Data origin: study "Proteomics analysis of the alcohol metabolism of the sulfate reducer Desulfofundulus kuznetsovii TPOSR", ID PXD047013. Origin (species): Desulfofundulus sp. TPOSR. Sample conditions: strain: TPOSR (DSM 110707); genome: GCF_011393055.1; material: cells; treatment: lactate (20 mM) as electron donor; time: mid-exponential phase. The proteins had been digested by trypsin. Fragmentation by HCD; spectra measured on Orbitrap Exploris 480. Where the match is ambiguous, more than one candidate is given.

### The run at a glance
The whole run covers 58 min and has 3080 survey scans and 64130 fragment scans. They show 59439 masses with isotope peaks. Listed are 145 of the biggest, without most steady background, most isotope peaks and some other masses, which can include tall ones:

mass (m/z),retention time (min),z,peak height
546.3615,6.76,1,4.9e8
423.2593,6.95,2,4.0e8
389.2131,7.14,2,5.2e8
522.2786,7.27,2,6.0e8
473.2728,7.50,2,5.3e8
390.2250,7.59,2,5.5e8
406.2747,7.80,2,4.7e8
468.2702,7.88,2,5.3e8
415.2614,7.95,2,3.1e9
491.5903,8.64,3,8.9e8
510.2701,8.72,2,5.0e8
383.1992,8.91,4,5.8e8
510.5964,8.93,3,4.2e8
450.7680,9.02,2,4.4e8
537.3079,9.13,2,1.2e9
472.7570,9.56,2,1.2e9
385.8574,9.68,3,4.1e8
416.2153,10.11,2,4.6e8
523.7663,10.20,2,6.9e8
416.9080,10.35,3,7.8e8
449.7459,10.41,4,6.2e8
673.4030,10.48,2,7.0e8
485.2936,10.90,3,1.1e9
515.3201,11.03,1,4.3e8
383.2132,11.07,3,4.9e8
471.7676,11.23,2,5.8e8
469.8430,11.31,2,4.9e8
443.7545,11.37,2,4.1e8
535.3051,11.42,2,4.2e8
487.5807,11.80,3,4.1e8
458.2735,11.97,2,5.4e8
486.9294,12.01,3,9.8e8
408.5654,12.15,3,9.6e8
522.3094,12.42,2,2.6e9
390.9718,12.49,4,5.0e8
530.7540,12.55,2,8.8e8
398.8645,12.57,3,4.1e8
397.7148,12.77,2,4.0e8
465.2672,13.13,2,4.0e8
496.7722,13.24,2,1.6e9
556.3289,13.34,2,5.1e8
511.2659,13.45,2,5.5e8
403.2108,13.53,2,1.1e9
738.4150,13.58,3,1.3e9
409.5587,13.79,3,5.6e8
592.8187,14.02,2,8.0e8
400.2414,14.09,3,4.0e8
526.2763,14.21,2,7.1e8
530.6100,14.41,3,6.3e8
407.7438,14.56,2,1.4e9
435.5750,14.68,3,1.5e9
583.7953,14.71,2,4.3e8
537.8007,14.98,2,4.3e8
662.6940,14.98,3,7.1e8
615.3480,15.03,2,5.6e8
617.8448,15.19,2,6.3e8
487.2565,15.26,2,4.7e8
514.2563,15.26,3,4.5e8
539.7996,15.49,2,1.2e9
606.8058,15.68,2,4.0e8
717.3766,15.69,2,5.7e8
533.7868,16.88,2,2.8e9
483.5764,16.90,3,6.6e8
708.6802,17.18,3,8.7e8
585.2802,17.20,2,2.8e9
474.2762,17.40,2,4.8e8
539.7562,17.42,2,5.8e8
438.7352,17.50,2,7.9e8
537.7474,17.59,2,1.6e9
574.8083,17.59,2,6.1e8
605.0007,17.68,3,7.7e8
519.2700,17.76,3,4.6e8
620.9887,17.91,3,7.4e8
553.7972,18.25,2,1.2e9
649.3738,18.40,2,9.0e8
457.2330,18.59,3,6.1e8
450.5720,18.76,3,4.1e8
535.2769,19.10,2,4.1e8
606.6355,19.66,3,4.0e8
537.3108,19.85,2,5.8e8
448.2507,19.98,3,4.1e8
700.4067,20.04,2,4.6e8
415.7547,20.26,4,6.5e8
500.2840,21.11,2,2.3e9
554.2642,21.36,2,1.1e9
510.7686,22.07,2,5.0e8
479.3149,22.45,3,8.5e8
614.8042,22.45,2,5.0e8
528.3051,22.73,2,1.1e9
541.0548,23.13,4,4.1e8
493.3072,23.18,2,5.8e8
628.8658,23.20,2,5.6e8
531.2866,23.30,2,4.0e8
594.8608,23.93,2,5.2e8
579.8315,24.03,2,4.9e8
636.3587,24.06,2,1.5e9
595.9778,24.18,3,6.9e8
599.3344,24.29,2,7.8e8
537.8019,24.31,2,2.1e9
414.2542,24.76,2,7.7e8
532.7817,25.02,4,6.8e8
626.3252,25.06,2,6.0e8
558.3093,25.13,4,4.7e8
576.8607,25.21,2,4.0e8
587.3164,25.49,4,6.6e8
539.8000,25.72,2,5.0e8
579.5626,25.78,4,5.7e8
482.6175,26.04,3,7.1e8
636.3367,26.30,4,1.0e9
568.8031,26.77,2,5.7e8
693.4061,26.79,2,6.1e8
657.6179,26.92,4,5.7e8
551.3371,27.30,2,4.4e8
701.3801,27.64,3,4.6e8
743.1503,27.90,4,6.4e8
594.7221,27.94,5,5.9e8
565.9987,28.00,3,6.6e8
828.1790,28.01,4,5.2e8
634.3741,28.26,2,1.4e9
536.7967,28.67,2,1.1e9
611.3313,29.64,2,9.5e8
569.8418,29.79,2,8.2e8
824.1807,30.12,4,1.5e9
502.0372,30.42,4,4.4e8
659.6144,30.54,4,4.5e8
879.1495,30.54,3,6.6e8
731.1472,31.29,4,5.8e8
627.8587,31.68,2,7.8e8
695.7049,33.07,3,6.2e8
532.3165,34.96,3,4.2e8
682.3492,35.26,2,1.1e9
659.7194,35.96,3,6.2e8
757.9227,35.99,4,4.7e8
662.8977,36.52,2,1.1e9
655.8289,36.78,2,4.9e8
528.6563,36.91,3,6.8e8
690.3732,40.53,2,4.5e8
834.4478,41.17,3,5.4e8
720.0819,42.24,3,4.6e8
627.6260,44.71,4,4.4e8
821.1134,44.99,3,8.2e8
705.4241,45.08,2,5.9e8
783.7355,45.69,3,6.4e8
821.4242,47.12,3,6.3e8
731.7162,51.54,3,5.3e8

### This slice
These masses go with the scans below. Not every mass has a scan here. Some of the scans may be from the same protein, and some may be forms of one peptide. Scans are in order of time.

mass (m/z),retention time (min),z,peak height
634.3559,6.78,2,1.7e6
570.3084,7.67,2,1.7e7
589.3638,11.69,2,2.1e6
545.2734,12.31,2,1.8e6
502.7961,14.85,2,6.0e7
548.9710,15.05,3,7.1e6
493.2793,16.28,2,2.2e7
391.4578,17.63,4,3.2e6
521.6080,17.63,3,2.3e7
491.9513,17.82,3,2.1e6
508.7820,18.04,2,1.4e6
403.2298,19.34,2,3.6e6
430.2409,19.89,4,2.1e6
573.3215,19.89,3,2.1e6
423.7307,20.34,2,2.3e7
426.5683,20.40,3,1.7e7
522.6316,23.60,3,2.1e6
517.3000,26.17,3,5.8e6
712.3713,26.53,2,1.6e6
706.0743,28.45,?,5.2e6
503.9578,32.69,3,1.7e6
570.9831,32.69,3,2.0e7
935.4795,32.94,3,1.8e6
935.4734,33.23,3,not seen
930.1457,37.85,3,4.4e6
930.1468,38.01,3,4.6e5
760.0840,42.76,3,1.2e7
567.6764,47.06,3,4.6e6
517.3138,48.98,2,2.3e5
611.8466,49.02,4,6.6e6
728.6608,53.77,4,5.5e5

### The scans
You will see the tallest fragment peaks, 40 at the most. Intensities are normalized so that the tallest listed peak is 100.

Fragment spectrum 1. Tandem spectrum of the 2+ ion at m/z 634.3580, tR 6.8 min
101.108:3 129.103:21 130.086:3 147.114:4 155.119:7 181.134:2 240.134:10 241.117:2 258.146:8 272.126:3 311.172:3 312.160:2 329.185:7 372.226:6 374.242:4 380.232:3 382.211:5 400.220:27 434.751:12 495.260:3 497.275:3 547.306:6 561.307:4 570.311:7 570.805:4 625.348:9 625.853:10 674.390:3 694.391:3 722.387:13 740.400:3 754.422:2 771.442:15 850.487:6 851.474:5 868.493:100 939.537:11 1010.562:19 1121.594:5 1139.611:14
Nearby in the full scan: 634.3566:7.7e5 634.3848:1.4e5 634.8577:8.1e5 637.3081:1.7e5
Peak labels:
  101.108 a1
  129.103 y1-H2O
  130.086 y1-NH3
  147.114 y1
  240.134 b2-H2O
  241.117 b2-NH3
  258.146 b2
  272.126 int. EAA
  311.172 b3-H2O
  312.160 b3-NH3
  329.185 b3
  372.226 a4
  374.242 y3
  380.232 int. PPGK
  382.211 b4-H2O
  400.220 b4
  434.751 y8^2
  495.260 int. PPGKD
  497.275 b5
  561.307 b11^2
  570.311 y11^2
  625.348 prec-H2O^2
  625.853 prec-NH3^2
  674.390 y6
  754.422 y7-NH3
  771.442 y7
  850.487 y8-H2O
  851.474 y8-NH3
  868.493 y8
  939.537 y9
  1010.562 y10
  1121.594 b11
  1139.611 y11
Possible peptides:
* KEAAPPGKDNIK	99%
Source protein: Chemotaxis protein CheA (SAMN02745219_02756, A0A1M6K131, Desulfofundulus thermosubterraneus)

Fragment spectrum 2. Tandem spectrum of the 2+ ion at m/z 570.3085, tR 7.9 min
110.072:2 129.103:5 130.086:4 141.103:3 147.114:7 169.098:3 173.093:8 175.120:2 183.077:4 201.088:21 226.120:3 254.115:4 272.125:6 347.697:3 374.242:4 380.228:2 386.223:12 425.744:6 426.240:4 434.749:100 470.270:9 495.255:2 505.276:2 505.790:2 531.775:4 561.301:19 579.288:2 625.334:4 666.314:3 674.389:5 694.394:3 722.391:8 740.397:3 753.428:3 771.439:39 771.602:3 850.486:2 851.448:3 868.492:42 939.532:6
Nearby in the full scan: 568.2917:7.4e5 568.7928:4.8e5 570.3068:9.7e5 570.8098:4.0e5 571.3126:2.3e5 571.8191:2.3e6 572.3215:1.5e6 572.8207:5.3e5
Against scan 1, this peptide measures about 128.10 Da lighter. Shared peaks include that scan's y1, y3, y6, y7, y8, y8^2 and y9. Moved by the same mass: scan 1's b3 to 201.088 (b2 here), b4 to 272.125 (b3 here).
Peak labels:
  129.103 y1-H2O
  130.086 y1-NH3
  141.103 int. AP-CO
  147.114 y1
  169.098 int. AP
  173.093 a2
  183.077 b2-H2O
  201.088 b2
  254.115 b3-H2O
  272.125 b3
  374.242 y3
  386.223 y7^2
  425.744 y8-H2O^2
  426.240 y8-NH3^2
  434.749 y8^2
  470.270 y9^2
  495.255 int. PPGKD
  505.790 y10^2
  561.301 prec-H2O^2
  625.334 int. PGKDNI
  674.389 y6
  753.428 y7-H2O
  771.439 y7
  850.486 y8-H2O
  868.492 y8
  939.532 y9
Possible peptides:
* EAAPPGKDNIK	99%
Source protein: Chemotaxis protein CheA (SAMN02745219_02756, A0A1M6K131, Desulfofundulus thermosubterraneus)

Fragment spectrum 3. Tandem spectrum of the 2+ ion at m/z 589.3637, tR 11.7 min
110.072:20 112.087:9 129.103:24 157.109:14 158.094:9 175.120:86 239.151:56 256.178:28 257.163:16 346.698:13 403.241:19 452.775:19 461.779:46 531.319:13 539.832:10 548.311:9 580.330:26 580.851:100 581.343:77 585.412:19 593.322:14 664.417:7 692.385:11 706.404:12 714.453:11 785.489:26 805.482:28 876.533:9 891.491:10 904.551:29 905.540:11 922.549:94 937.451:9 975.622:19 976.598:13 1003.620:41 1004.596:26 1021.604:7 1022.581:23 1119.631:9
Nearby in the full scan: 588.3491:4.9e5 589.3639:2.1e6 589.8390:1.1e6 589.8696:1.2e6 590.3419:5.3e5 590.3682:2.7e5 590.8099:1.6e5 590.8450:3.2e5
Peak labels:
  110.072 immonium H
  112.087 immonium R-NH3
  157.109 y1-H2O
  158.094 y1-NH3
  175.120 y1
  239.151 b2-NH3
  256.178 b2
  257.163 y2-NH3
  346.698 b6^2
  403.241 b7^2
  452.775 b8^2
  461.779 y8^2
  531.319 y9-NH3^2
  539.832 y9^2
  580.851 prec-NH3^2
  585.412 y5
  593.322 b5
  692.385 b6
  714.453 y6
  785.489 y7
  805.482 b7
  904.551 b8
  905.540 y8-NH3
  922.549 y8
  975.622 a9
  1003.620 b9
Possible peptides:
* VRHAEVIVVR	99%
Source protein: Chemotaxis protein CheA (SAMN02745219_02756, A0A1M6K131, Desulfofundulus thermosubterraneus)

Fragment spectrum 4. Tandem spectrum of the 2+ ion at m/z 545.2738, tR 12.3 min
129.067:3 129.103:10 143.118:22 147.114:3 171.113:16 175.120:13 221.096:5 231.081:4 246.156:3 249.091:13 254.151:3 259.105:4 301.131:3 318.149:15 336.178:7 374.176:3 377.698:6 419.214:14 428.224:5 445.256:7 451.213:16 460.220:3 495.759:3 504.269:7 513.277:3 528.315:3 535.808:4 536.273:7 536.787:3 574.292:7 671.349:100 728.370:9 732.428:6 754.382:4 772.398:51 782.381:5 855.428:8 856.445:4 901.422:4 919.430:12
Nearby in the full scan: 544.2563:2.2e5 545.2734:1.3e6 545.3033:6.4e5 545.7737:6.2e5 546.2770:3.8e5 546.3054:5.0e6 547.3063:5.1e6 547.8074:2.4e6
Peak labels:
  143.118 a2
  171.113 b2
  175.120 y1
  221.096 int. M[+15.9949]T-CO
  231.081 int. M[+15.9949]T-H2O
  246.156 y2
  249.091 int. M[+15.9949]T
  254.151 b3-CH4SO
  318.149 b3
  336.178 y6^2
  377.698 y7-H2O^2
  428.224 y4-NH3
  445.256 y4
  451.213 y8-H2O^2
  460.220 y8^2
  513.277 prec-CH4SO^2
  536.273 prec-H2O^2
  574.292 y5
  671.349 y6
  754.382 y7-H2O
  772.398 y7
  855.428 y8-CH4SO
  901.422 y8-H2O
  919.430 y8
Possible peptides:
* GLM[+15.9949]TPEQAAR	99%
Source protein: Chemotaxis protein CheA (SAMN02745219_02756, A0A1M6K131, Desulfofundulus thermosubterraneus)

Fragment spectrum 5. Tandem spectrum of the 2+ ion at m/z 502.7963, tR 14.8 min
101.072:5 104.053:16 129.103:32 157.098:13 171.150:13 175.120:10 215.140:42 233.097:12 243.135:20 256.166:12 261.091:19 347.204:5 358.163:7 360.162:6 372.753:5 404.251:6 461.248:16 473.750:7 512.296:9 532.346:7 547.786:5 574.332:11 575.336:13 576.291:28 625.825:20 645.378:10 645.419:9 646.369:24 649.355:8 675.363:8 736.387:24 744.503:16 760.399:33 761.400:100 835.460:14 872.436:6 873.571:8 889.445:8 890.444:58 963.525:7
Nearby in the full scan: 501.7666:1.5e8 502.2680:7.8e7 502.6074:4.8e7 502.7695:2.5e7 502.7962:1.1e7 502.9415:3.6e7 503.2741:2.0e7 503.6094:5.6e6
Peak labels:
  104.053 immonium M
  129.103 y1-H2O
  233.097 a2
  261.091 b2
  360.162 b3
  372.753 y7^2
  404.251 y4
  532.346 y5
  744.503 y7
Possible peptides:
* MEVLKVSAK	90%
Source protein: Stage V sporulation protein SpoVS (spoVS, A0A6N7ITH4, Desulfofundulus thermobenzoicus)
Apparently also in the isolation window: IEDALNATR/2 at m/z 501.77, with y1 175.120, b2 243.135, y3 347.204, b3 358.163, y4 461.248, y5 574.332, y7 760.399, y8 889.445

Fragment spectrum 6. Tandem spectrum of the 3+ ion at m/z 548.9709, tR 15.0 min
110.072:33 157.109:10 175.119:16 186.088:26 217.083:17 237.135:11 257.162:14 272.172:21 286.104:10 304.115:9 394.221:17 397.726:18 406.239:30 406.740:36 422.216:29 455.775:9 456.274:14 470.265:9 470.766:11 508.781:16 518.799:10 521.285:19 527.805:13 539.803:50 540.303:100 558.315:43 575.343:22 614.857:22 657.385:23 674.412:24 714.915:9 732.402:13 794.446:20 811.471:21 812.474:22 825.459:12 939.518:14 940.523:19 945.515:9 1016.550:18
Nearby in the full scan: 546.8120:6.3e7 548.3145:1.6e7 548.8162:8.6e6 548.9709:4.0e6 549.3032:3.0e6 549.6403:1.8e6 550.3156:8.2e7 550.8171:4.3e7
Peak labels:
  157.109 y1-H2O
  175.119 y1
  217.083 b2
  286.104 b3-H2O
  304.115 b3
  508.781 y9^2
  558.315 y10^2
  614.857 y11^2
  714.915 y13^2
  732.402 y6
  945.515 y8
  1016.550 y9
Possible peptides:
* TDSIIVANVDGEKKR	99%
Source protein: Transcriptional attenuator, LytR family (SAMN02745219_02173, A0A1M6I0U6, Desulfofundulus thermosubterraneus)

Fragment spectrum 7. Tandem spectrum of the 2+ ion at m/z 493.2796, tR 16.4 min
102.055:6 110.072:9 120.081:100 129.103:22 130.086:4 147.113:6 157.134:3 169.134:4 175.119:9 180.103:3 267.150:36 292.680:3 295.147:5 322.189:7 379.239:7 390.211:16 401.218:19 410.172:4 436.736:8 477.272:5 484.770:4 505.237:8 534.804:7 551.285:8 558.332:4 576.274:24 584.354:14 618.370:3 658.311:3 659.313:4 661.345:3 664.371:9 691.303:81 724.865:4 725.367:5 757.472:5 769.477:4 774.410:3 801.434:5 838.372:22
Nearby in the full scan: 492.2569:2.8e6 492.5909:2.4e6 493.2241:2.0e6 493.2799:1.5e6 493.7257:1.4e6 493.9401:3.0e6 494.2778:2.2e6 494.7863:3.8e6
Peak labels:
  102.055 immonium E
  110.072 immonium H
  120.081 immonium F
  129.103 y1-H2O
  130.086 y1-NH3
  147.113 y1
  157.134 a2
  322.189 b3
  401.218 y6^2
  436.736 y7^2
  484.770 prec-NH3^2
  551.285 y4
  664.371 y5
  801.434 y6
Possible peptides:
* LAHLFQEK	99%
Source protein: a variant or close relative of Chemotaxis protein CheA (SAMN02745219_02756, A0A1M6K131, Desulfofundulus thermosubterraneus)
Apparently also in the isolation window: FFDADSQR/2 at m/z 493.22, with y1 175.119, b2 295.147, y3 390.211, b3 410.172, y4 505.237, y5 576.274, y6 691.303, y7 838.372

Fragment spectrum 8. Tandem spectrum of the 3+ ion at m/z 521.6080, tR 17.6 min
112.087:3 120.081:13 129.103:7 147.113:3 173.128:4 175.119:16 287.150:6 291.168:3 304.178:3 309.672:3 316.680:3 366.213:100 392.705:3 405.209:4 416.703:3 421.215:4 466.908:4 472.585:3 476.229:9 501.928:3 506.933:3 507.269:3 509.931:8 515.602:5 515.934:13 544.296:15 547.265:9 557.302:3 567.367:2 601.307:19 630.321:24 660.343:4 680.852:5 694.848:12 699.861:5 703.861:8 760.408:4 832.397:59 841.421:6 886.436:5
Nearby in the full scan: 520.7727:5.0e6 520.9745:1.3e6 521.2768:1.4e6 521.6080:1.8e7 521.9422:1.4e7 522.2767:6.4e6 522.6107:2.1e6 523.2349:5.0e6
Peak labels:
  112.087 immonium R-NH3
  120.081 immonium F
  175.119 y1
  287.150 b2-NH3
  304.178 b2
  309.672 y5^2
  366.213 y6^2
  405.209 y3
  416.703 b8^2
  472.585 y13^3
  476.229 b4
  515.602 prec-H2O^3
  515.934 prec-NH3^3
  544.296 y10^2
  547.265 b5
  601.307 y5-NH3
  630.321 b12^2
  660.343 b6
  694.848 b13^2
  699.861 y13-NH3^2
  832.397 b8
  886.436 y8-NH3
Possible peptides:
* FRGDALGDIGRTER	99%
Source protein: Transcriptional attenuator, LytR family (SAMN02745219_02173, A0A1M6I0U6, Desulfofundulus thermosubterraneus)

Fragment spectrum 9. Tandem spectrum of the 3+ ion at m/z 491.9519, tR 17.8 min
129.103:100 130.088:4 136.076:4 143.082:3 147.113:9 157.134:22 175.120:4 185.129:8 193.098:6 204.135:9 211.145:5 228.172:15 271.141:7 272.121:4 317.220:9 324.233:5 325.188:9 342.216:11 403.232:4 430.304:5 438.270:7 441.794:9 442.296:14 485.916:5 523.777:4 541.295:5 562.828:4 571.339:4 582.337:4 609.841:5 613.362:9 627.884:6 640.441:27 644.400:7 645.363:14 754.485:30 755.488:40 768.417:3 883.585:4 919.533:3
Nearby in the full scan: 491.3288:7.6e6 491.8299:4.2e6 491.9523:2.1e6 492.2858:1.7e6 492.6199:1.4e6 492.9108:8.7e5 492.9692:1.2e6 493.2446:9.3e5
Peak labels:
  129.103 y1-H2O
  130.088 y1-NH3
  147.113 y1
  157.134 a2
  185.129 b2
  228.172 a3
  609.841 y11^2
  613.362 y12-CH4SO^2
  644.400 y6
  645.363 y12^2
  754.485 y7-H2O
  919.533 y8
Possible peptides:
* ALAAEVM[+15.9949]KPSTLVK	90%
Source protein: Transcriptional attenuator, LytR family (SAMN02745219_02173, A0A1M6I0U6, Desulfofundulus thermosubterraneus)
Apparently also in the isolation window: VKNPLILGK/2 at m/z 491.33, with y2 204.135, y3 317.220, b3 342.216, y4 430.304, y6 640.441

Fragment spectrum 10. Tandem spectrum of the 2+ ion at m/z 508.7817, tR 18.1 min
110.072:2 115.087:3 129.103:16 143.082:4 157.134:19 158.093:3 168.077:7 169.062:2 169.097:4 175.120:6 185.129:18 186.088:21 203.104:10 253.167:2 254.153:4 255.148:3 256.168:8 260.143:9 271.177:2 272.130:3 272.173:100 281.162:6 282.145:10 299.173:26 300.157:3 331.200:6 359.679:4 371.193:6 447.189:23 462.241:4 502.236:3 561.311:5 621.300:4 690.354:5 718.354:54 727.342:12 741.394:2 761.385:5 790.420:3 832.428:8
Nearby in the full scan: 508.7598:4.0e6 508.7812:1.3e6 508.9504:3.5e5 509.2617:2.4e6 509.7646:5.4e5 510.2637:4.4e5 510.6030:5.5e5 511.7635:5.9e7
Peak labels:
  157.134 a2
  185.129 b2
  203.104 y2
  256.168 b3
  281.162 y5^2
  282.145 int. AEV-H2O
  300.157 int. AEV
  331.200 y3
  371.193 int. AAEV
  462.241 y4
  561.311 y5
  690.354 y6
  761.385 y7
  832.428 y8
Possible peptides:
* ALAAEVMKPS	90%
Source protein: Transcriptional attenuator, LytR family (SAMN02745219_02173, A0A1M6I0U6, Desulfofundulus thermosubterraneus)

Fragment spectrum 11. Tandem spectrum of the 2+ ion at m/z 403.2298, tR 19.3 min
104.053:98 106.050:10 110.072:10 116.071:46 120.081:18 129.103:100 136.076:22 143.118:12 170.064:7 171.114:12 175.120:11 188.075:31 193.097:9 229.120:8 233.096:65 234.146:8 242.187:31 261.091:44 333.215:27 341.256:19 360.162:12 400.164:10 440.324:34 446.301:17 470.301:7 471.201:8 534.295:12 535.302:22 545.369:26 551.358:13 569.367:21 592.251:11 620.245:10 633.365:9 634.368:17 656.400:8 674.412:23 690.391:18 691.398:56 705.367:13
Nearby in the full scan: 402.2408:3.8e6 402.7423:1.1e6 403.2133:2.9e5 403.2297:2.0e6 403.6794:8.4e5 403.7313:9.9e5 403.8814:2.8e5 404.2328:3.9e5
Against scan 5, the neutral mass is about 199.13 Da lighter. Shared peaks include scan 5's b2 and b3. Moved by the same mass: scan 5's y5 to 333.215 (y3 here), y7 to 545.369 (y5 here).
Peak labels:
  104.053 immonium M
  106.050 y1
  233.096 a2
  261.091 b2
  333.215 y3
  341.256 int. VLK
  360.162 b3
  440.324 int. VLKV
  446.301 y4
  470.301 int. EVLK
  545.369 y5
  656.400 y6-H2O
  674.412 y6
Possible peptides:
* MEVLKVS	98%
Source protein: Stage V sporulation protein SpoVS (spoVS, A0A6N7ITH4, Desulfofundulus thermobenzoicus)

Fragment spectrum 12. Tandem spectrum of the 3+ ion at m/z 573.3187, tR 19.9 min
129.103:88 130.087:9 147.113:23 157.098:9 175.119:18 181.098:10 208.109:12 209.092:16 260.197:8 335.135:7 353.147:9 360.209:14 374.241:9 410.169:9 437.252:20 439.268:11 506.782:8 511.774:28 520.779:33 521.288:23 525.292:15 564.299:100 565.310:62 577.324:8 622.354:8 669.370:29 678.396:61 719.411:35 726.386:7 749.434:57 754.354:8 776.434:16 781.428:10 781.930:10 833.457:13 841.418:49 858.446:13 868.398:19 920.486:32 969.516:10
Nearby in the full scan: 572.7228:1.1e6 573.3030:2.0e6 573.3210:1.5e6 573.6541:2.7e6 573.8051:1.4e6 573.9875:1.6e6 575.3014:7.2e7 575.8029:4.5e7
Peak labels:
  129.103 a2
  157.098 b2
  175.119 y1
  437.252 y3
  439.268 y7^2
  511.774 b10-H2O^2
  520.779 b10^2
  521.288 y13^3
  525.292 y9^2
  565.310 y4
  577.324 b11^2
  669.370 b6
  678.396 y5
  726.386 b7
  749.434 y6
  781.428 y13^2
  781.930 y13^2 13C
  841.418 b8
  969.516 b9
Possible peptides:
* GVQRLDGDKALQYVR	99%
Source protein: Transcriptional attenuator, LytR family (SAMN02745219_02173, A0A1M6I0U6, Desulfofundulus thermosubterraneus)
Apparently also in the isolation window: QPSGGPTFNIK/2 at m/z 573.30, with y1 147.113, y2 260.197, y3 374.241, y5 622.354, y6 719.411, y7 776.434, y8 833.457, y9 920.486

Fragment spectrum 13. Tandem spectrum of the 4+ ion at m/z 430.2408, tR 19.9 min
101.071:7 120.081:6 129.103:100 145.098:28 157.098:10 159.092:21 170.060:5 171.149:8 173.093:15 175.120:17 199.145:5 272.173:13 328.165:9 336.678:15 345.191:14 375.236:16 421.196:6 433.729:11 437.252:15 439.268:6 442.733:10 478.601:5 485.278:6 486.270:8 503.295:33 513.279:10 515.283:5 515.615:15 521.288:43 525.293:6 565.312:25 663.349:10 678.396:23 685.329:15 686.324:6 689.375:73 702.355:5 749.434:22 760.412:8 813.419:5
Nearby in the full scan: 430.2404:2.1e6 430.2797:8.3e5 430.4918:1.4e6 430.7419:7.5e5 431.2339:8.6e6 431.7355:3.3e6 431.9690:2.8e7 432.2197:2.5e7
Same neutral mass as scan 12, in a different charge state and at about the same time. The peaks in common include that scan's y1, y3, y4, y5, y6, y7^2, y9^2 and y13^3.
Peak labels:
  101.071 immonium Q
  129.103 a2
  157.098 b2
  175.120 y1
  437.252 y3
  439.268 y7^2
  478.601 y12^3
  513.279 int. QRLD
  515.283 b14^3
  521.288 y13^3
  525.293 y9^2
  565.312 y4
  678.396 y5
  749.434 y6
Possible peptides:
* GVQRLDGDKALQYVR	99%
Source protein: Transcriptional attenuator, LytR family (SAMN02745219_02173, A0A1M6I0U6, Desulfofundulus thermosubterraneus)
Apparently also in the isolation window: TAWQSLR/2 at m/z 431.23, with b2 173.093, y3 375.236, y4 503.295, y5 689.375, y6 760.412

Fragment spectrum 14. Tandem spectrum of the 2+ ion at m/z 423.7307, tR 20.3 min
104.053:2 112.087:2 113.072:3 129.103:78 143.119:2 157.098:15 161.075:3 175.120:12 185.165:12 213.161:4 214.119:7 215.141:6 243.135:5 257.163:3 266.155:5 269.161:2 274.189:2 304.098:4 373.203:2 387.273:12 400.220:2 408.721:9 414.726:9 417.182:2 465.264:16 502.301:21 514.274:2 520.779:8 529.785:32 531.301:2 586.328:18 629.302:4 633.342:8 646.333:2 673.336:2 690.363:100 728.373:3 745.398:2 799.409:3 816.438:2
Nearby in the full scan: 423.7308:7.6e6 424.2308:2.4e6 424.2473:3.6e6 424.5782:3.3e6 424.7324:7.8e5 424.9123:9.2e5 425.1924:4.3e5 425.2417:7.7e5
Peak labels:
  104.053 immonium M
  112.087 immonium R-NH3
  129.103 a2
  157.098 b2
  175.120 y1
  214.119 b3
  257.163 y2-NH3
  274.189 y2
  304.098 int. GMD
  387.273 y3
  414.726 prec-H2O^2
  417.182 int. GMDI
  502.301 y4
  633.342 y5
  673.336 y6-NH3
  690.363 y6
Possible peptides:
* GVGMDIVR	99%
Source protein: Chemotaxis protein CheA (SAMN02745219_02756, A0A1M6K131, Desulfofundulus thermosubterraneus)
Apparently also in the isolation window: VLELAVDEARR/3 at m/z 424.25, with b2 213.161, y4 531.301, y5 646.333, y6 745.398, y7 816.438

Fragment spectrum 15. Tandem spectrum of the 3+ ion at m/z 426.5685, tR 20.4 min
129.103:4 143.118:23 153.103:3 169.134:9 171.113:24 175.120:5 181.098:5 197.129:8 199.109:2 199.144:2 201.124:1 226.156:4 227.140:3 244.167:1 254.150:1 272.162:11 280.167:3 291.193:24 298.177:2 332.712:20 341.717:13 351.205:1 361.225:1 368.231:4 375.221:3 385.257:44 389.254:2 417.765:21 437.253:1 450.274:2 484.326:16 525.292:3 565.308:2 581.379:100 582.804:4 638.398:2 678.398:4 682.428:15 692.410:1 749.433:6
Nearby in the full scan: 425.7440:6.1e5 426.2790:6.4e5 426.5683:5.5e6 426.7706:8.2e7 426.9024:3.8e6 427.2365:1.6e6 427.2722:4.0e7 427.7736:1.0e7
Relative to scan 13, the neutral mass is about 440.25 Da lighter. The peaks in common include scan 13's y1, y3, y4, y5, y6 and y9^2.
Peak labels:
  175.120 y1
  201.124 a2
  375.221 y6^2
  437.253 y3
  525.292 y9^2
  565.308 y4
  582.804 y10^2
  678.398 y5
  749.433 y6
Possible peptides:
* LDGDKALQYVR	90%
Source protein: Transcriptional attenuator, LytR family (SAMN02745219_02173, A0A1M6I0U6, Desulfofundulus thermosubterraneus)
Apparently also in the isolation window: GLTPVPIR/2 at m/z 426.77, with b2 171.113, b3 272.162, y3 385.257, y4 484.326, y5 581.379, y6 682.428

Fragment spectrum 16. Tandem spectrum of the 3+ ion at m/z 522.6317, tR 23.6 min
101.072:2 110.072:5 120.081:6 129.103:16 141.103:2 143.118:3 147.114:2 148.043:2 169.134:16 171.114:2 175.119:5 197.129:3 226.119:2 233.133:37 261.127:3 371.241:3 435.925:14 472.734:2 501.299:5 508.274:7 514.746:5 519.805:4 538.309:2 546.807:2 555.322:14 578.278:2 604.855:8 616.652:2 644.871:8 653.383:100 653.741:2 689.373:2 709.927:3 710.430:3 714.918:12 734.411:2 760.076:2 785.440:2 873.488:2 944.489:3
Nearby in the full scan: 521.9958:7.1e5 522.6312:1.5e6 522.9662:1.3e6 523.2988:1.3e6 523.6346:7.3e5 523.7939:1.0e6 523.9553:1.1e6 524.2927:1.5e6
Peak labels:
  110.072 immonium H
  120.081 immonium F
  143.118 int. VA-CO
  171.114 int. VA
  175.119 y1
  197.129 b2-CH4SO
  233.133 a2
  261.127 b2
  435.925 y11^3
  501.299 prec-CH4SO^3
  519.805 y8^2
  546.807 y9-NH3^2
  555.322 y9^2
  604.855 y10^2
  644.871 y11-NH3^2
  653.383 y11^2
  709.927 y12^2
  710.430 y12^2 13C
  785.440 y6-NH3
Possible peptides:
* M[+15.9949]LPVAHVFNRLPR	99%
Source protein: Chemotaxis protein CheA (SAMN02745219_02756, A0A1M6K131, Desulfofundulus thermosubterraneus)

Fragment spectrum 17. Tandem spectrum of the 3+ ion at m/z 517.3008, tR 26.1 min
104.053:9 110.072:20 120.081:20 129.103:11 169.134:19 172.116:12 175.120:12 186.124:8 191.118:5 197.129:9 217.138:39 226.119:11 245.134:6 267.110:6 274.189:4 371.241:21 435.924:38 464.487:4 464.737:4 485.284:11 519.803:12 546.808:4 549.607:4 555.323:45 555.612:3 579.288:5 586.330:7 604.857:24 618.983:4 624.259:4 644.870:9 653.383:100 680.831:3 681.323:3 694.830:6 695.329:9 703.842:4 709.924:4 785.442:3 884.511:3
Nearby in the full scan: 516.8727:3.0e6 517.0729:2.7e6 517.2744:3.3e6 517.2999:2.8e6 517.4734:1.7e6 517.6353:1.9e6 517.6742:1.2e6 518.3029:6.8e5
Against scan 16, this peptide measures about 15.99 Da lighter. The peaks in common include scan 16's y1, y8^2, y9^2, y10^2, y11^2, y11^3 and y12^2. Moved by the same mass: scan 16's b2 to 245.134.
Peak labels:
  104.053 immonium M
  110.072 immonium H
  120.081 immonium F
  169.134 int. PV-CO
  175.120 y1
  197.129 int. PV
  217.138 a2
  245.134 b2
  435.924 y11^3
  519.803 y8^2
  546.808 y9-NH3^2
  555.323 y9^2
  604.857 y10^2
  644.870 y11-NH3^2
  653.383 y11^2
  709.924 y12^2
  785.442 y6-NH3
  884.511 y7-NH3
Possible peptides:
* MLPVAHVFNRLPR	99%
Source protein: Chemotaxis protein CheA (SAMN02745219_02756, A0A1M6K131, Desulfofundulus thermosubterraneus)

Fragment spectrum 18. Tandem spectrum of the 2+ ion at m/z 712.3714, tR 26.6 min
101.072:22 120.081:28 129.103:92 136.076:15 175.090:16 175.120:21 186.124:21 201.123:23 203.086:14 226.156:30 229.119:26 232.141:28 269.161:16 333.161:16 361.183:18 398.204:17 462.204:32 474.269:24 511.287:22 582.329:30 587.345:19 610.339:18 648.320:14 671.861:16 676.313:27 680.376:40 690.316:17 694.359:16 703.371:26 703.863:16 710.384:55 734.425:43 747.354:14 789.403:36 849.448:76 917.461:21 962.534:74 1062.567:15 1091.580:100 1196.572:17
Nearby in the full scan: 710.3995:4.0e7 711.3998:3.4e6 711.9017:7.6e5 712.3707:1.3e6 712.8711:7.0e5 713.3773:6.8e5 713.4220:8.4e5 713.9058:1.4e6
Peak labels:
  120.081 immonium F
  175.120 y1
  186.124 int. GK
  201.123 int. ID-CO
  229.119 int. ID
  232.141 y2
  269.161 b3-CH4SO
  333.161 b3
  361.183 y3
  398.204 b4-CH4SO
  462.204 b4
  474.269 y4
  511.287 b5-CH4SO
  610.339 y10^2
  690.316 b6
  703.371 prec-H2O^2
  703.863 prec-NH3^2
  734.425 y6
  849.448 y7
  962.534 y8
  1091.580 y9
Possible peptides:
* M[+15.9949]GKEIDFIIEGR	99%
Source protein: Chemotaxis protein CheA (SAMN02745219_02756, A0A1M6K131, Desulfofundulus thermosubterraneus)

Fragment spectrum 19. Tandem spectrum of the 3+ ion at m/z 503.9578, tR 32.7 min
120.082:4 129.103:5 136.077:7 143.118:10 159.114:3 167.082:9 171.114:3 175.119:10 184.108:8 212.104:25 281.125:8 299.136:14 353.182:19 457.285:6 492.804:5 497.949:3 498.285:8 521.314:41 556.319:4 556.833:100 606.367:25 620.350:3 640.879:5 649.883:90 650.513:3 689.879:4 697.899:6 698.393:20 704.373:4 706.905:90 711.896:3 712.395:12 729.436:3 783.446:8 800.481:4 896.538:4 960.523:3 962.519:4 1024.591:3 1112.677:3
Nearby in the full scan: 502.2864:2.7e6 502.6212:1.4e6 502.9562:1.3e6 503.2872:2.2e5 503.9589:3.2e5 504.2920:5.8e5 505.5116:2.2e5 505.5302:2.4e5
Peak labels:
  143.118 int. VA-CO
  171.114 int. VA
  175.119 y1
  184.108 a2
  212.104 b2
  281.125 b3-H2O
  299.136 b3
  457.285 y8^2
  492.804 y9^2
  497.949 prec-H2O^3
  498.285 prec-NH3^3
  521.314 y10^2
  556.319 y4-NH3
  556.833 y11^2
  606.367 y12^2
  640.879 y13-H2O^2
  649.883 y13^2
  697.899 y14-H2O^2
  698.393 y14-NH3^2
  706.905 y14^2
  729.436 y6
  783.446 y7-NH3
  800.481 y7
  896.538 y8-NH3
  1024.591 y10-NH3
Possible peptides:
* PNSVAGALAGVLRER	99%
Source protein: Stage V sporulation protein SpoVS (spoVS, A0A6N7ITH4, Desulfofundulus thermobenzoicus)

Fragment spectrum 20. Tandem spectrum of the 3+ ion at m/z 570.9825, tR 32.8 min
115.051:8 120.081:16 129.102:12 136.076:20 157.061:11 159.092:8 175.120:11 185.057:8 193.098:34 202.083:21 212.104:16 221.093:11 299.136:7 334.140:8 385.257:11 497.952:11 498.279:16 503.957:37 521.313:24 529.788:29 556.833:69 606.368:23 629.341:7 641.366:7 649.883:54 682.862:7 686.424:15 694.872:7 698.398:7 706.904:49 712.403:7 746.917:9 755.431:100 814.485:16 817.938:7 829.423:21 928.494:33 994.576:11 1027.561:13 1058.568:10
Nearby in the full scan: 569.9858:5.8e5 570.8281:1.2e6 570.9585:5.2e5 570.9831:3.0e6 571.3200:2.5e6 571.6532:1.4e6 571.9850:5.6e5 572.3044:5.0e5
Compared with scan 19, the neutral mass is about 201.07 Da heavier. The two peak together, so the shorter may have broken off the longer in the ion source. Recurring here: scan 19's y1, y10^2, y11^2, y12^2, y13^2 and y14^2.
Peak labels:
  175.120 y1
  185.057 b2-NH3
  202.083 b2
  212.104 int. NP
  299.136 b3
  503.957 y15^3
  521.313 y10^2
  556.833 y11^2
  606.368 y12^2
  641.366 y13-NH3^2
  649.883 y13^2
  698.398 y14-NH3^2
  706.904 y14^2
  746.917 y15-NH3^2
  755.431 y15^2
Possible peptides:
* SNPNSVAGALAGVLRER	90%
Source protein: Stage V sporulation protein SpoVS (spoVS, A0A6N7ITH4, Desulfofundulus thermobenzoicus)
Apparently also in the isolation window: GYADFVPM[+15.9949]GASTIPLR/3 at m/z 570.96, with b2 221.093, y3 385.257, y6 686.424, y8 814.485, y10 1058.568

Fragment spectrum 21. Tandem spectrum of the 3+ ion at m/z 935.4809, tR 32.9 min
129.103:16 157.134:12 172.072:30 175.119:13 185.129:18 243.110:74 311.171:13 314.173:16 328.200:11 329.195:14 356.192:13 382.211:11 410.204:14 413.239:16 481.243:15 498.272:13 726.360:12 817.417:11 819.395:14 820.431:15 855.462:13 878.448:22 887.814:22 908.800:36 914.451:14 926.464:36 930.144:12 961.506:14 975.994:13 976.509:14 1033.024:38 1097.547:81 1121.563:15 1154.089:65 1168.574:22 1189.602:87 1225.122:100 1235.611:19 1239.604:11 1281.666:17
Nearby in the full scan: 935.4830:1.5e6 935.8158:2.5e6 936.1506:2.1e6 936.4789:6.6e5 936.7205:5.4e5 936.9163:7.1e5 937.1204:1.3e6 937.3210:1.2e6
Peak labels:
  129.103 a2
  175.119 y1
  329.195 y3
  878.448 y8
  914.451 b17^2
  1121.563 y11
  1235.611 y12
Possible peptides:
* GVGM[+15.9949]DIVRNQIEQINGSVEFTTAPGR	60%
* other	40%
Source protein: Chemotaxis protein CheA (SAMN02745219_02756, A0A1M6K131, Desulfofundulus thermosubterraneus), if the peptide is right

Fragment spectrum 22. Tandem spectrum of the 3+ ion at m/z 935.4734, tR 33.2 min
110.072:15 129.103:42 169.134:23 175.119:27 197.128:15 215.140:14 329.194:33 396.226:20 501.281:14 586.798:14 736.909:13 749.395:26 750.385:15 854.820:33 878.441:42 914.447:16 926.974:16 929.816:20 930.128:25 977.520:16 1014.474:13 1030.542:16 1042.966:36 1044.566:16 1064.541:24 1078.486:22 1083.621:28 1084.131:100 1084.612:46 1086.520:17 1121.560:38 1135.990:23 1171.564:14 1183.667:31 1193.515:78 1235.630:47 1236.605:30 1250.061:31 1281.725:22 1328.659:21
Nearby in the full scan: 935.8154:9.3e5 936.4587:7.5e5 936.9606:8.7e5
Peak labels:
  129.103 a2
  175.119 y1
  329.194 y3
  501.281 y5
  749.395 y7
  878.441 y8
  914.447 b17^2
  977.520 y9
  1064.541 y10
  1086.520 b10
  1121.560 y11
  1328.659 b12
Possible peptides:
* GVGM[+15.9949]DIVRNQIEQINGSVEFTTAPGR	90%
Source protein: Chemotaxis protein CheA (SAMN02745219_02756, A0A1M6K131, Desulfofundulus thermosubterraneus)

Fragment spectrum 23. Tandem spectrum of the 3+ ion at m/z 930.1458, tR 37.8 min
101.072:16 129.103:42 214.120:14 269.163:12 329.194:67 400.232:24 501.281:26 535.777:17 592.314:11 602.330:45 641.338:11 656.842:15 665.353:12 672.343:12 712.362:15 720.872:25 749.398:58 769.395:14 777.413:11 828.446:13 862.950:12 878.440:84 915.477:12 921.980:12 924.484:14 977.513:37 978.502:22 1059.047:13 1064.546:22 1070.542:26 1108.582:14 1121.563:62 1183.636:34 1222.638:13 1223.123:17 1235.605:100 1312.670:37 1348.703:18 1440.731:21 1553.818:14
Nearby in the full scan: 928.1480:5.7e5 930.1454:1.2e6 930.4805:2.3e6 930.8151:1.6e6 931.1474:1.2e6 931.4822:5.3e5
Against scan 22, this peptide measures about 15.98 Da lighter. Recurring here: scan 22's y3, y5, y7, y8, y9, y10 and y11. Moved by the same mass: scan 22's b10 to 1070.542, b12 to 1312.670.
Peak labels:
  101.072 immonium Q
  129.103 a2
  214.120 b3
  329.194 y3
  400.232 y4
  501.281 y5
  535.777 b10^2
  592.314 b11^2
  602.330 y6
  656.842 b12^2
  672.343 b7
  712.362 b13-NH3^2
  720.872 b13^2
  749.398 y7
  777.413 b14^2
  828.446 b8
  862.950 b16^2
  878.440 y8
  924.484 b9-H2O
  977.513 y9
  1059.047 y19^2
  1064.546 y10
  1070.542 b10
  1108.582 y20^2
  1121.563 y11
  1183.636 b11
  1222.638 y22^2
  1235.605 y12
  1312.670 b12
  1348.703 y13
  1440.731 b13
  1553.818 b14
Possible peptides:
* GVGMDIVRNQIEQINGSVEFTTAPGR	99%
Source protein: Chemotaxis protein CheA (SAMN02745219_02756, A0A1M6K131, Desulfofundulus thermosubterraneus)

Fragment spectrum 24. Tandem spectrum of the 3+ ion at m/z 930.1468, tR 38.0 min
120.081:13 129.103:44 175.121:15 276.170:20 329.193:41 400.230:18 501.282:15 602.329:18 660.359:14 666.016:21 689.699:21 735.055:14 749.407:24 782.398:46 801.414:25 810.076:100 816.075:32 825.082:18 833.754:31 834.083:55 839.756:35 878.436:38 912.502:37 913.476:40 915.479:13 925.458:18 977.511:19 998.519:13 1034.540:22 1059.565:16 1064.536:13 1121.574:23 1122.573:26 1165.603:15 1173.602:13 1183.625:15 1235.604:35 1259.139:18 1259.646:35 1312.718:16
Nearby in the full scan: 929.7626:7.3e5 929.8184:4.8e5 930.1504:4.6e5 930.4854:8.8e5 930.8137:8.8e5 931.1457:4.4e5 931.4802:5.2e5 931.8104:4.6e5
The same precursor as scan 23 and at about the same time. Recurring here: that scan's y5, y6, y7, y8, y9, y10, y11 and y12.
Peak labels:
  120.081 immonium F
  129.103 a2
  175.121 y1
  329.193 y3
  400.230 y4
  501.282 y5
  602.329 y6
  749.407 y7
  878.436 y8
  925.458 b9-NH3
  977.511 y9
  1064.536 y10
  1121.574 y11
  1122.573 y11 13C
  1165.603 b11-H2O
  1183.625 b11
  1235.604 y12
Possible peptides:
* GVGMDIVRNQIEQINGSVEFTTAPGR	90%
Source protein: Chemotaxis protein CheA (SAMN02745219_02756, A0A1M6K131, Desulfofundulus thermosubterraneus)

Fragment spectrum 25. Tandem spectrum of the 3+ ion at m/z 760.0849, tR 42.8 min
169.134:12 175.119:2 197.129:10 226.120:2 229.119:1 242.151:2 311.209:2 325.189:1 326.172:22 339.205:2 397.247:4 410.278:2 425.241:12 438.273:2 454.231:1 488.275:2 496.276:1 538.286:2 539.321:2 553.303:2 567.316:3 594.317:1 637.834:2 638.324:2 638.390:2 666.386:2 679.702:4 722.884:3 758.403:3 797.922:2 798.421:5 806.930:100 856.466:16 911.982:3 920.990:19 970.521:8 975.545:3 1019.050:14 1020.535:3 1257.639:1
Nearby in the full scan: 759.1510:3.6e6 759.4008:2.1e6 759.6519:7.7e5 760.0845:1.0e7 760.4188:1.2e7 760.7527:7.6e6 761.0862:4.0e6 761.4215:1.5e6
Peak labels: none made
Possible peptides: unassigned

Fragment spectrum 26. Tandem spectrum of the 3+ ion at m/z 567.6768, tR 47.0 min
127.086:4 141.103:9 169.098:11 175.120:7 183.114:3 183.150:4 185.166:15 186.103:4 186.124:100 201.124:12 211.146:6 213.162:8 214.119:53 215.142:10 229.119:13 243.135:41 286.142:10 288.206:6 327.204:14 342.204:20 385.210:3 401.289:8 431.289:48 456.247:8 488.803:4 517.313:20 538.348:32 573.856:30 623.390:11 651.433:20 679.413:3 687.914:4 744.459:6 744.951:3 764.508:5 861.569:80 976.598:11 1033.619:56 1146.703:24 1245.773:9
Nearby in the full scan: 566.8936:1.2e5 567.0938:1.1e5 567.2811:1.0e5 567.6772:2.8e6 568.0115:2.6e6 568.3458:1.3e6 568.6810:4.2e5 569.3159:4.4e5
Peak labels:
  175.120 y1
  183.150 int. PL-CO
  185.166 int. VI-CO
  186.124 a2
  201.124 int. EV-CO
  211.146 int. PL
  213.162 int. VI
  214.119 b2
  215.142 int. IE-CO
  229.119 int. EV
  243.135 int. IE
  286.142 int. IGD
  288.206 y2
  327.204 b3
  342.204 int. VIE
  385.210 int. VIGD
  401.289 y3
  431.289 y7^2
  456.247 b4
  488.803 y8^2
  517.313 y9^2
  538.348 y4
  573.856 y10^2
  623.390 y11^2
  651.433 y5
  687.914 y12^2
  744.459 y13^2
  861.569 y7
  976.598 y8
  1033.619 y9
  1146.703 y10
  1245.773 y11
Possible peptides:
* NVIEVIGDPLIHLLR	99%
Source protein: Chemotaxis protein CheA (SAMN02745219_02756, A0A1M6K131, Desulfofundulus thermosubterraneus)

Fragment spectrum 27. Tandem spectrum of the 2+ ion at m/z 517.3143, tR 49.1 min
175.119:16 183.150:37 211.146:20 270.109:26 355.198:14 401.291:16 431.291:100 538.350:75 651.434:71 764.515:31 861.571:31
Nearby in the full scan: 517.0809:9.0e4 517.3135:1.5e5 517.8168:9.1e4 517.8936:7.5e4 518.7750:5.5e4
Compared with scan 26, this peptide measures about 667.39 Da lighter. The peaks in common include that scan's y1, y3, y4, y5, y7 and y7^2.
Peak labels:
  175.119 y1
  183.150 int. PL-CO
  211.146 int. PL
  270.109 b3
  401.291 y3
  431.291 y7^2
  538.350 y4
  651.434 y5
  764.515 y6
  861.571 y7
Possible peptides:
* GDPLIHLLR	99%
Source protein: Chemotaxis protein CheA (SAMN02745219_02756, A0A1M6K131, Desulfofundulus thermosubterraneus)

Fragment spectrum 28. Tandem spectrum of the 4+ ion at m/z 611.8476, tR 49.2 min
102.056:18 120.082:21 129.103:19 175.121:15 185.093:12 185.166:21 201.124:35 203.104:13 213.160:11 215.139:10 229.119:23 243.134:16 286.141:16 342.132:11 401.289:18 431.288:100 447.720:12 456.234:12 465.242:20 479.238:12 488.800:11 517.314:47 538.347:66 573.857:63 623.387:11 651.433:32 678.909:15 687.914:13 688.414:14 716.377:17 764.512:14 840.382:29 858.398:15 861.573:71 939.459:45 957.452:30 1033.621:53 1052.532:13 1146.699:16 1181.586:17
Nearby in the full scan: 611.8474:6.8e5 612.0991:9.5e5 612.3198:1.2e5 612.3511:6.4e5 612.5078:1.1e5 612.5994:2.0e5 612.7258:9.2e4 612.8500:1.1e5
Compared with scan 26, the neutral mass is about 743.35 Da heavier. Recurring here: scan 26's y7^2, y8^2, y9, y9^2, y10, y10^2, y11^2 and y12^2.
Peak labels:
  102.056 a1
  175.121 y1
  185.166 int. VI-CO
  201.124 int. LD-CO
  203.104 a2
  213.160 int. VI
  215.139 int. EL-CO
  229.119 int. LD
  243.134 int. EL
  286.141 int. IGD
  342.132 b3-H2O
  401.289 y3
  431.288 y7^2
  479.238 b8^2
  488.800 y8^2
  517.314 y9^2
  538.347 y4
  573.857 y10^2
  623.387 y11^2
  651.433 y5
  678.909 y12-H2O^2
  687.914 y12^2
  688.414 y12^2 13C
  764.512 y6
  840.382 b7-H2O
  858.398 b7
  861.573 y7
  939.459 b8-H2O
  1033.621 y9
  1052.532 b9-H2O
  1146.699 y10
  1181.586 b10-H2O
Possible peptides:
* ETELDRNVIEVIGDPLIHLLR	99%
Source protein: Chemotaxis protein CheA (SAMN02745219_02756, A0A1M6K131, Desulfofundulus thermosubterraneus)

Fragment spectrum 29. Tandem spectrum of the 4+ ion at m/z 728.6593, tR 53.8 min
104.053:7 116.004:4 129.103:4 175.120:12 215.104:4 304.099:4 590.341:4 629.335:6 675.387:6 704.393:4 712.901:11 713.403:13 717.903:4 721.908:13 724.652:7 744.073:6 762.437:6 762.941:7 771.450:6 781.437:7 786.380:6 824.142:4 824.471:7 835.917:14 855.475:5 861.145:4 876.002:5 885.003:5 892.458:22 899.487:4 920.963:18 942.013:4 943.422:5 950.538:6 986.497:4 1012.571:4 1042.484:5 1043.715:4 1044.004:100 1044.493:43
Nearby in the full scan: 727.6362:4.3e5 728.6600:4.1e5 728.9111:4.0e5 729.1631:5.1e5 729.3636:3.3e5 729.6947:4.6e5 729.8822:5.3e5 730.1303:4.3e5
Peak labels:
  104.053 immonium M
  175.120 y1
  215.104 b2
  590.341 y15^3
  629.335 b11^2
  712.901 y12-H2O^2
  713.403 y12-NH3^2
  721.908 y12^2
  762.437 y13-H2O^2
  762.941 y13-NH3^2
  771.450 y13^2
  781.437 y20^3
  824.142 y21^3
  824.471 y21^3 13C
  876.002 y15-H2O^2
  885.003 y15^2
  899.487 b8
  942.013 y16-NH3^2
  950.538 y16^2
  1012.571 b9
Possible peptides:
* VDVQKLDTLMNLVGELVIDRTRLDR	90%
Source protein: Chemotaxis protein CheA (SAMN02745219_02756, A0A1M6K131, Desulfofundulus thermosubterraneus)

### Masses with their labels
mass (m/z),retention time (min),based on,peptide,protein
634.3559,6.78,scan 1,KEAAPPGKDNIK,Chemotaxis protein CheA (A0A1M6K131)
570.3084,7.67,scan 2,EAAPPGKDNIK,Chemotaxis protein CheA (A0A1M6K131)
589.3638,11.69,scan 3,VRHAEVIVVR,Chemotaxis protein CheA (A0A1M6K131)
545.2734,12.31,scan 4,GLM[+15.9949]TPEQAAR,Chemotaxis protein CheA (A0A1M6K131)
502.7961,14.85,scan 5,MEVLKVSAK,spoVS
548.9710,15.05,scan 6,TDSIIVANVDGEKKR,"Transcriptional attenuator, LytR family (A0A1M6I0U6)"
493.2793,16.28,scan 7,LAHLFQEK,a variant or close relative of Chemotaxis protein CheA (A0A1M6K131)
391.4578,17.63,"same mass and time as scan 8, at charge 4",FRGDALGDIGRTER,"Transcriptional attenuator, LytR family (A0A1M6I0U6)"
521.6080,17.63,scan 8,FRGDALGDIGRTER,"Transcriptional attenuator, LytR family (A0A1M6I0U6)"
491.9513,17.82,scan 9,ALAAEVM[+15.9949]KPSTLVK,"Transcriptional attenuator, LytR family (A0A1M6I0U6)"
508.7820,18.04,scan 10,ALAAEVMKPS,"Transcriptional attenuator, LytR family (A0A1M6I0U6)"
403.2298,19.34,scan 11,MEVLKVS,spoVS
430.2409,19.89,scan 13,GVQRLDGDKALQYVR,"Transcriptional attenuator, LytR family (A0A1M6I0U6)"
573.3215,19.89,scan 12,GVQRLDGDKALQYVR,"Transcriptional attenuator, LytR family (A0A1M6I0U6)"
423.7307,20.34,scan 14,GVGMDIVR,Chemotaxis protein CheA (A0A1M6K131)
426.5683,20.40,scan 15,LDGDKALQYVR,"Transcriptional attenuator, LytR family (A0A1M6I0U6)"
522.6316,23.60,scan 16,M[+15.9949]LPVAHVFNRLPR,Chemotaxis protein CheA (A0A1M6K131)
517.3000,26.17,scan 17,MLPVAHVFNRLPR,Chemotaxis protein CheA (A0A1M6K131)
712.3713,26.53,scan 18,M[+15.9949]GKEIDFIIEGR,Chemotaxis protein CheA (A0A1M6K131)
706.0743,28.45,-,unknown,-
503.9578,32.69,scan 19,PNSVAGALAGVLRER,spoVS
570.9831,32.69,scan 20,SNPNSVAGALAGVLRER,spoVS
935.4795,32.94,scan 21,GVGM[+15.9949]DIVRNQIEQINGSVEFTTAPGR (uncertain),"Chemotaxis protein CheA (A0A1M6K131), if the peptide is right"
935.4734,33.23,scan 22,GVGM[+15.9949]DIVRNQIEQINGSVEFTTAPGR,Chemotaxis protein CheA (A0A1M6K131)
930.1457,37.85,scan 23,GVGMDIVRNQIEQINGSVEFTTAPGR,Chemotaxis protein CheA (A0A1M6K131)
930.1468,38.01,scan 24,GVGMDIVRNQIEQINGSVEFTTAPGR,Chemotaxis protein CheA (A0A1M6K131)
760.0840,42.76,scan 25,unknown,-
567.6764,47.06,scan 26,NVIEVIGDPLIHLLR,Chemotaxis protein CheA (A0A1M6K131)
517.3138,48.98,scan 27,GDPLIHLLR,Chemotaxis protein CheA (A0A1M6K131)
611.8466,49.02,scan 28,ETELDRNVIEVIGDPLIHLLR,Chemotaxis protein CheA (A0A1M6K131)
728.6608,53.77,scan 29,VDVQKLDTLMNLVGELVIDRTRLDR,Chemotaxis protein CheA (A0A1M6K131)

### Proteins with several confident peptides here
- Scans 1, 2, 3, 4, 7, 14, 16, 17, 18, 22, 23, 24, 26, 27, 28 and 29: 13 peptides of Chemotaxis protein CheA (SAMN02745219_02756, A0A1M6K131, Desulfofundulus thermosubterraneus) or of its close relatives. Scan 21 may belong here too.
- Scans 5, 11, 19 and 20: 4 peptides of Stage V sporulation protein SpoVS (spoVS, A0A6N7ITH4, Desulfofundulus thermobenzoicus). These scans cover residues 1-26 of its 86 residues.
- Scans 6, 8, 9, 10, 12, 13 and 15: 6 peptides of Transcriptional attenuator, LytR family (SAMN02745219_02173, A0A1M6I0U6, Desulfofundulus thermosubterraneus). These scans cover residues 49-63, 156-184 and 191-204 of its 414 residues.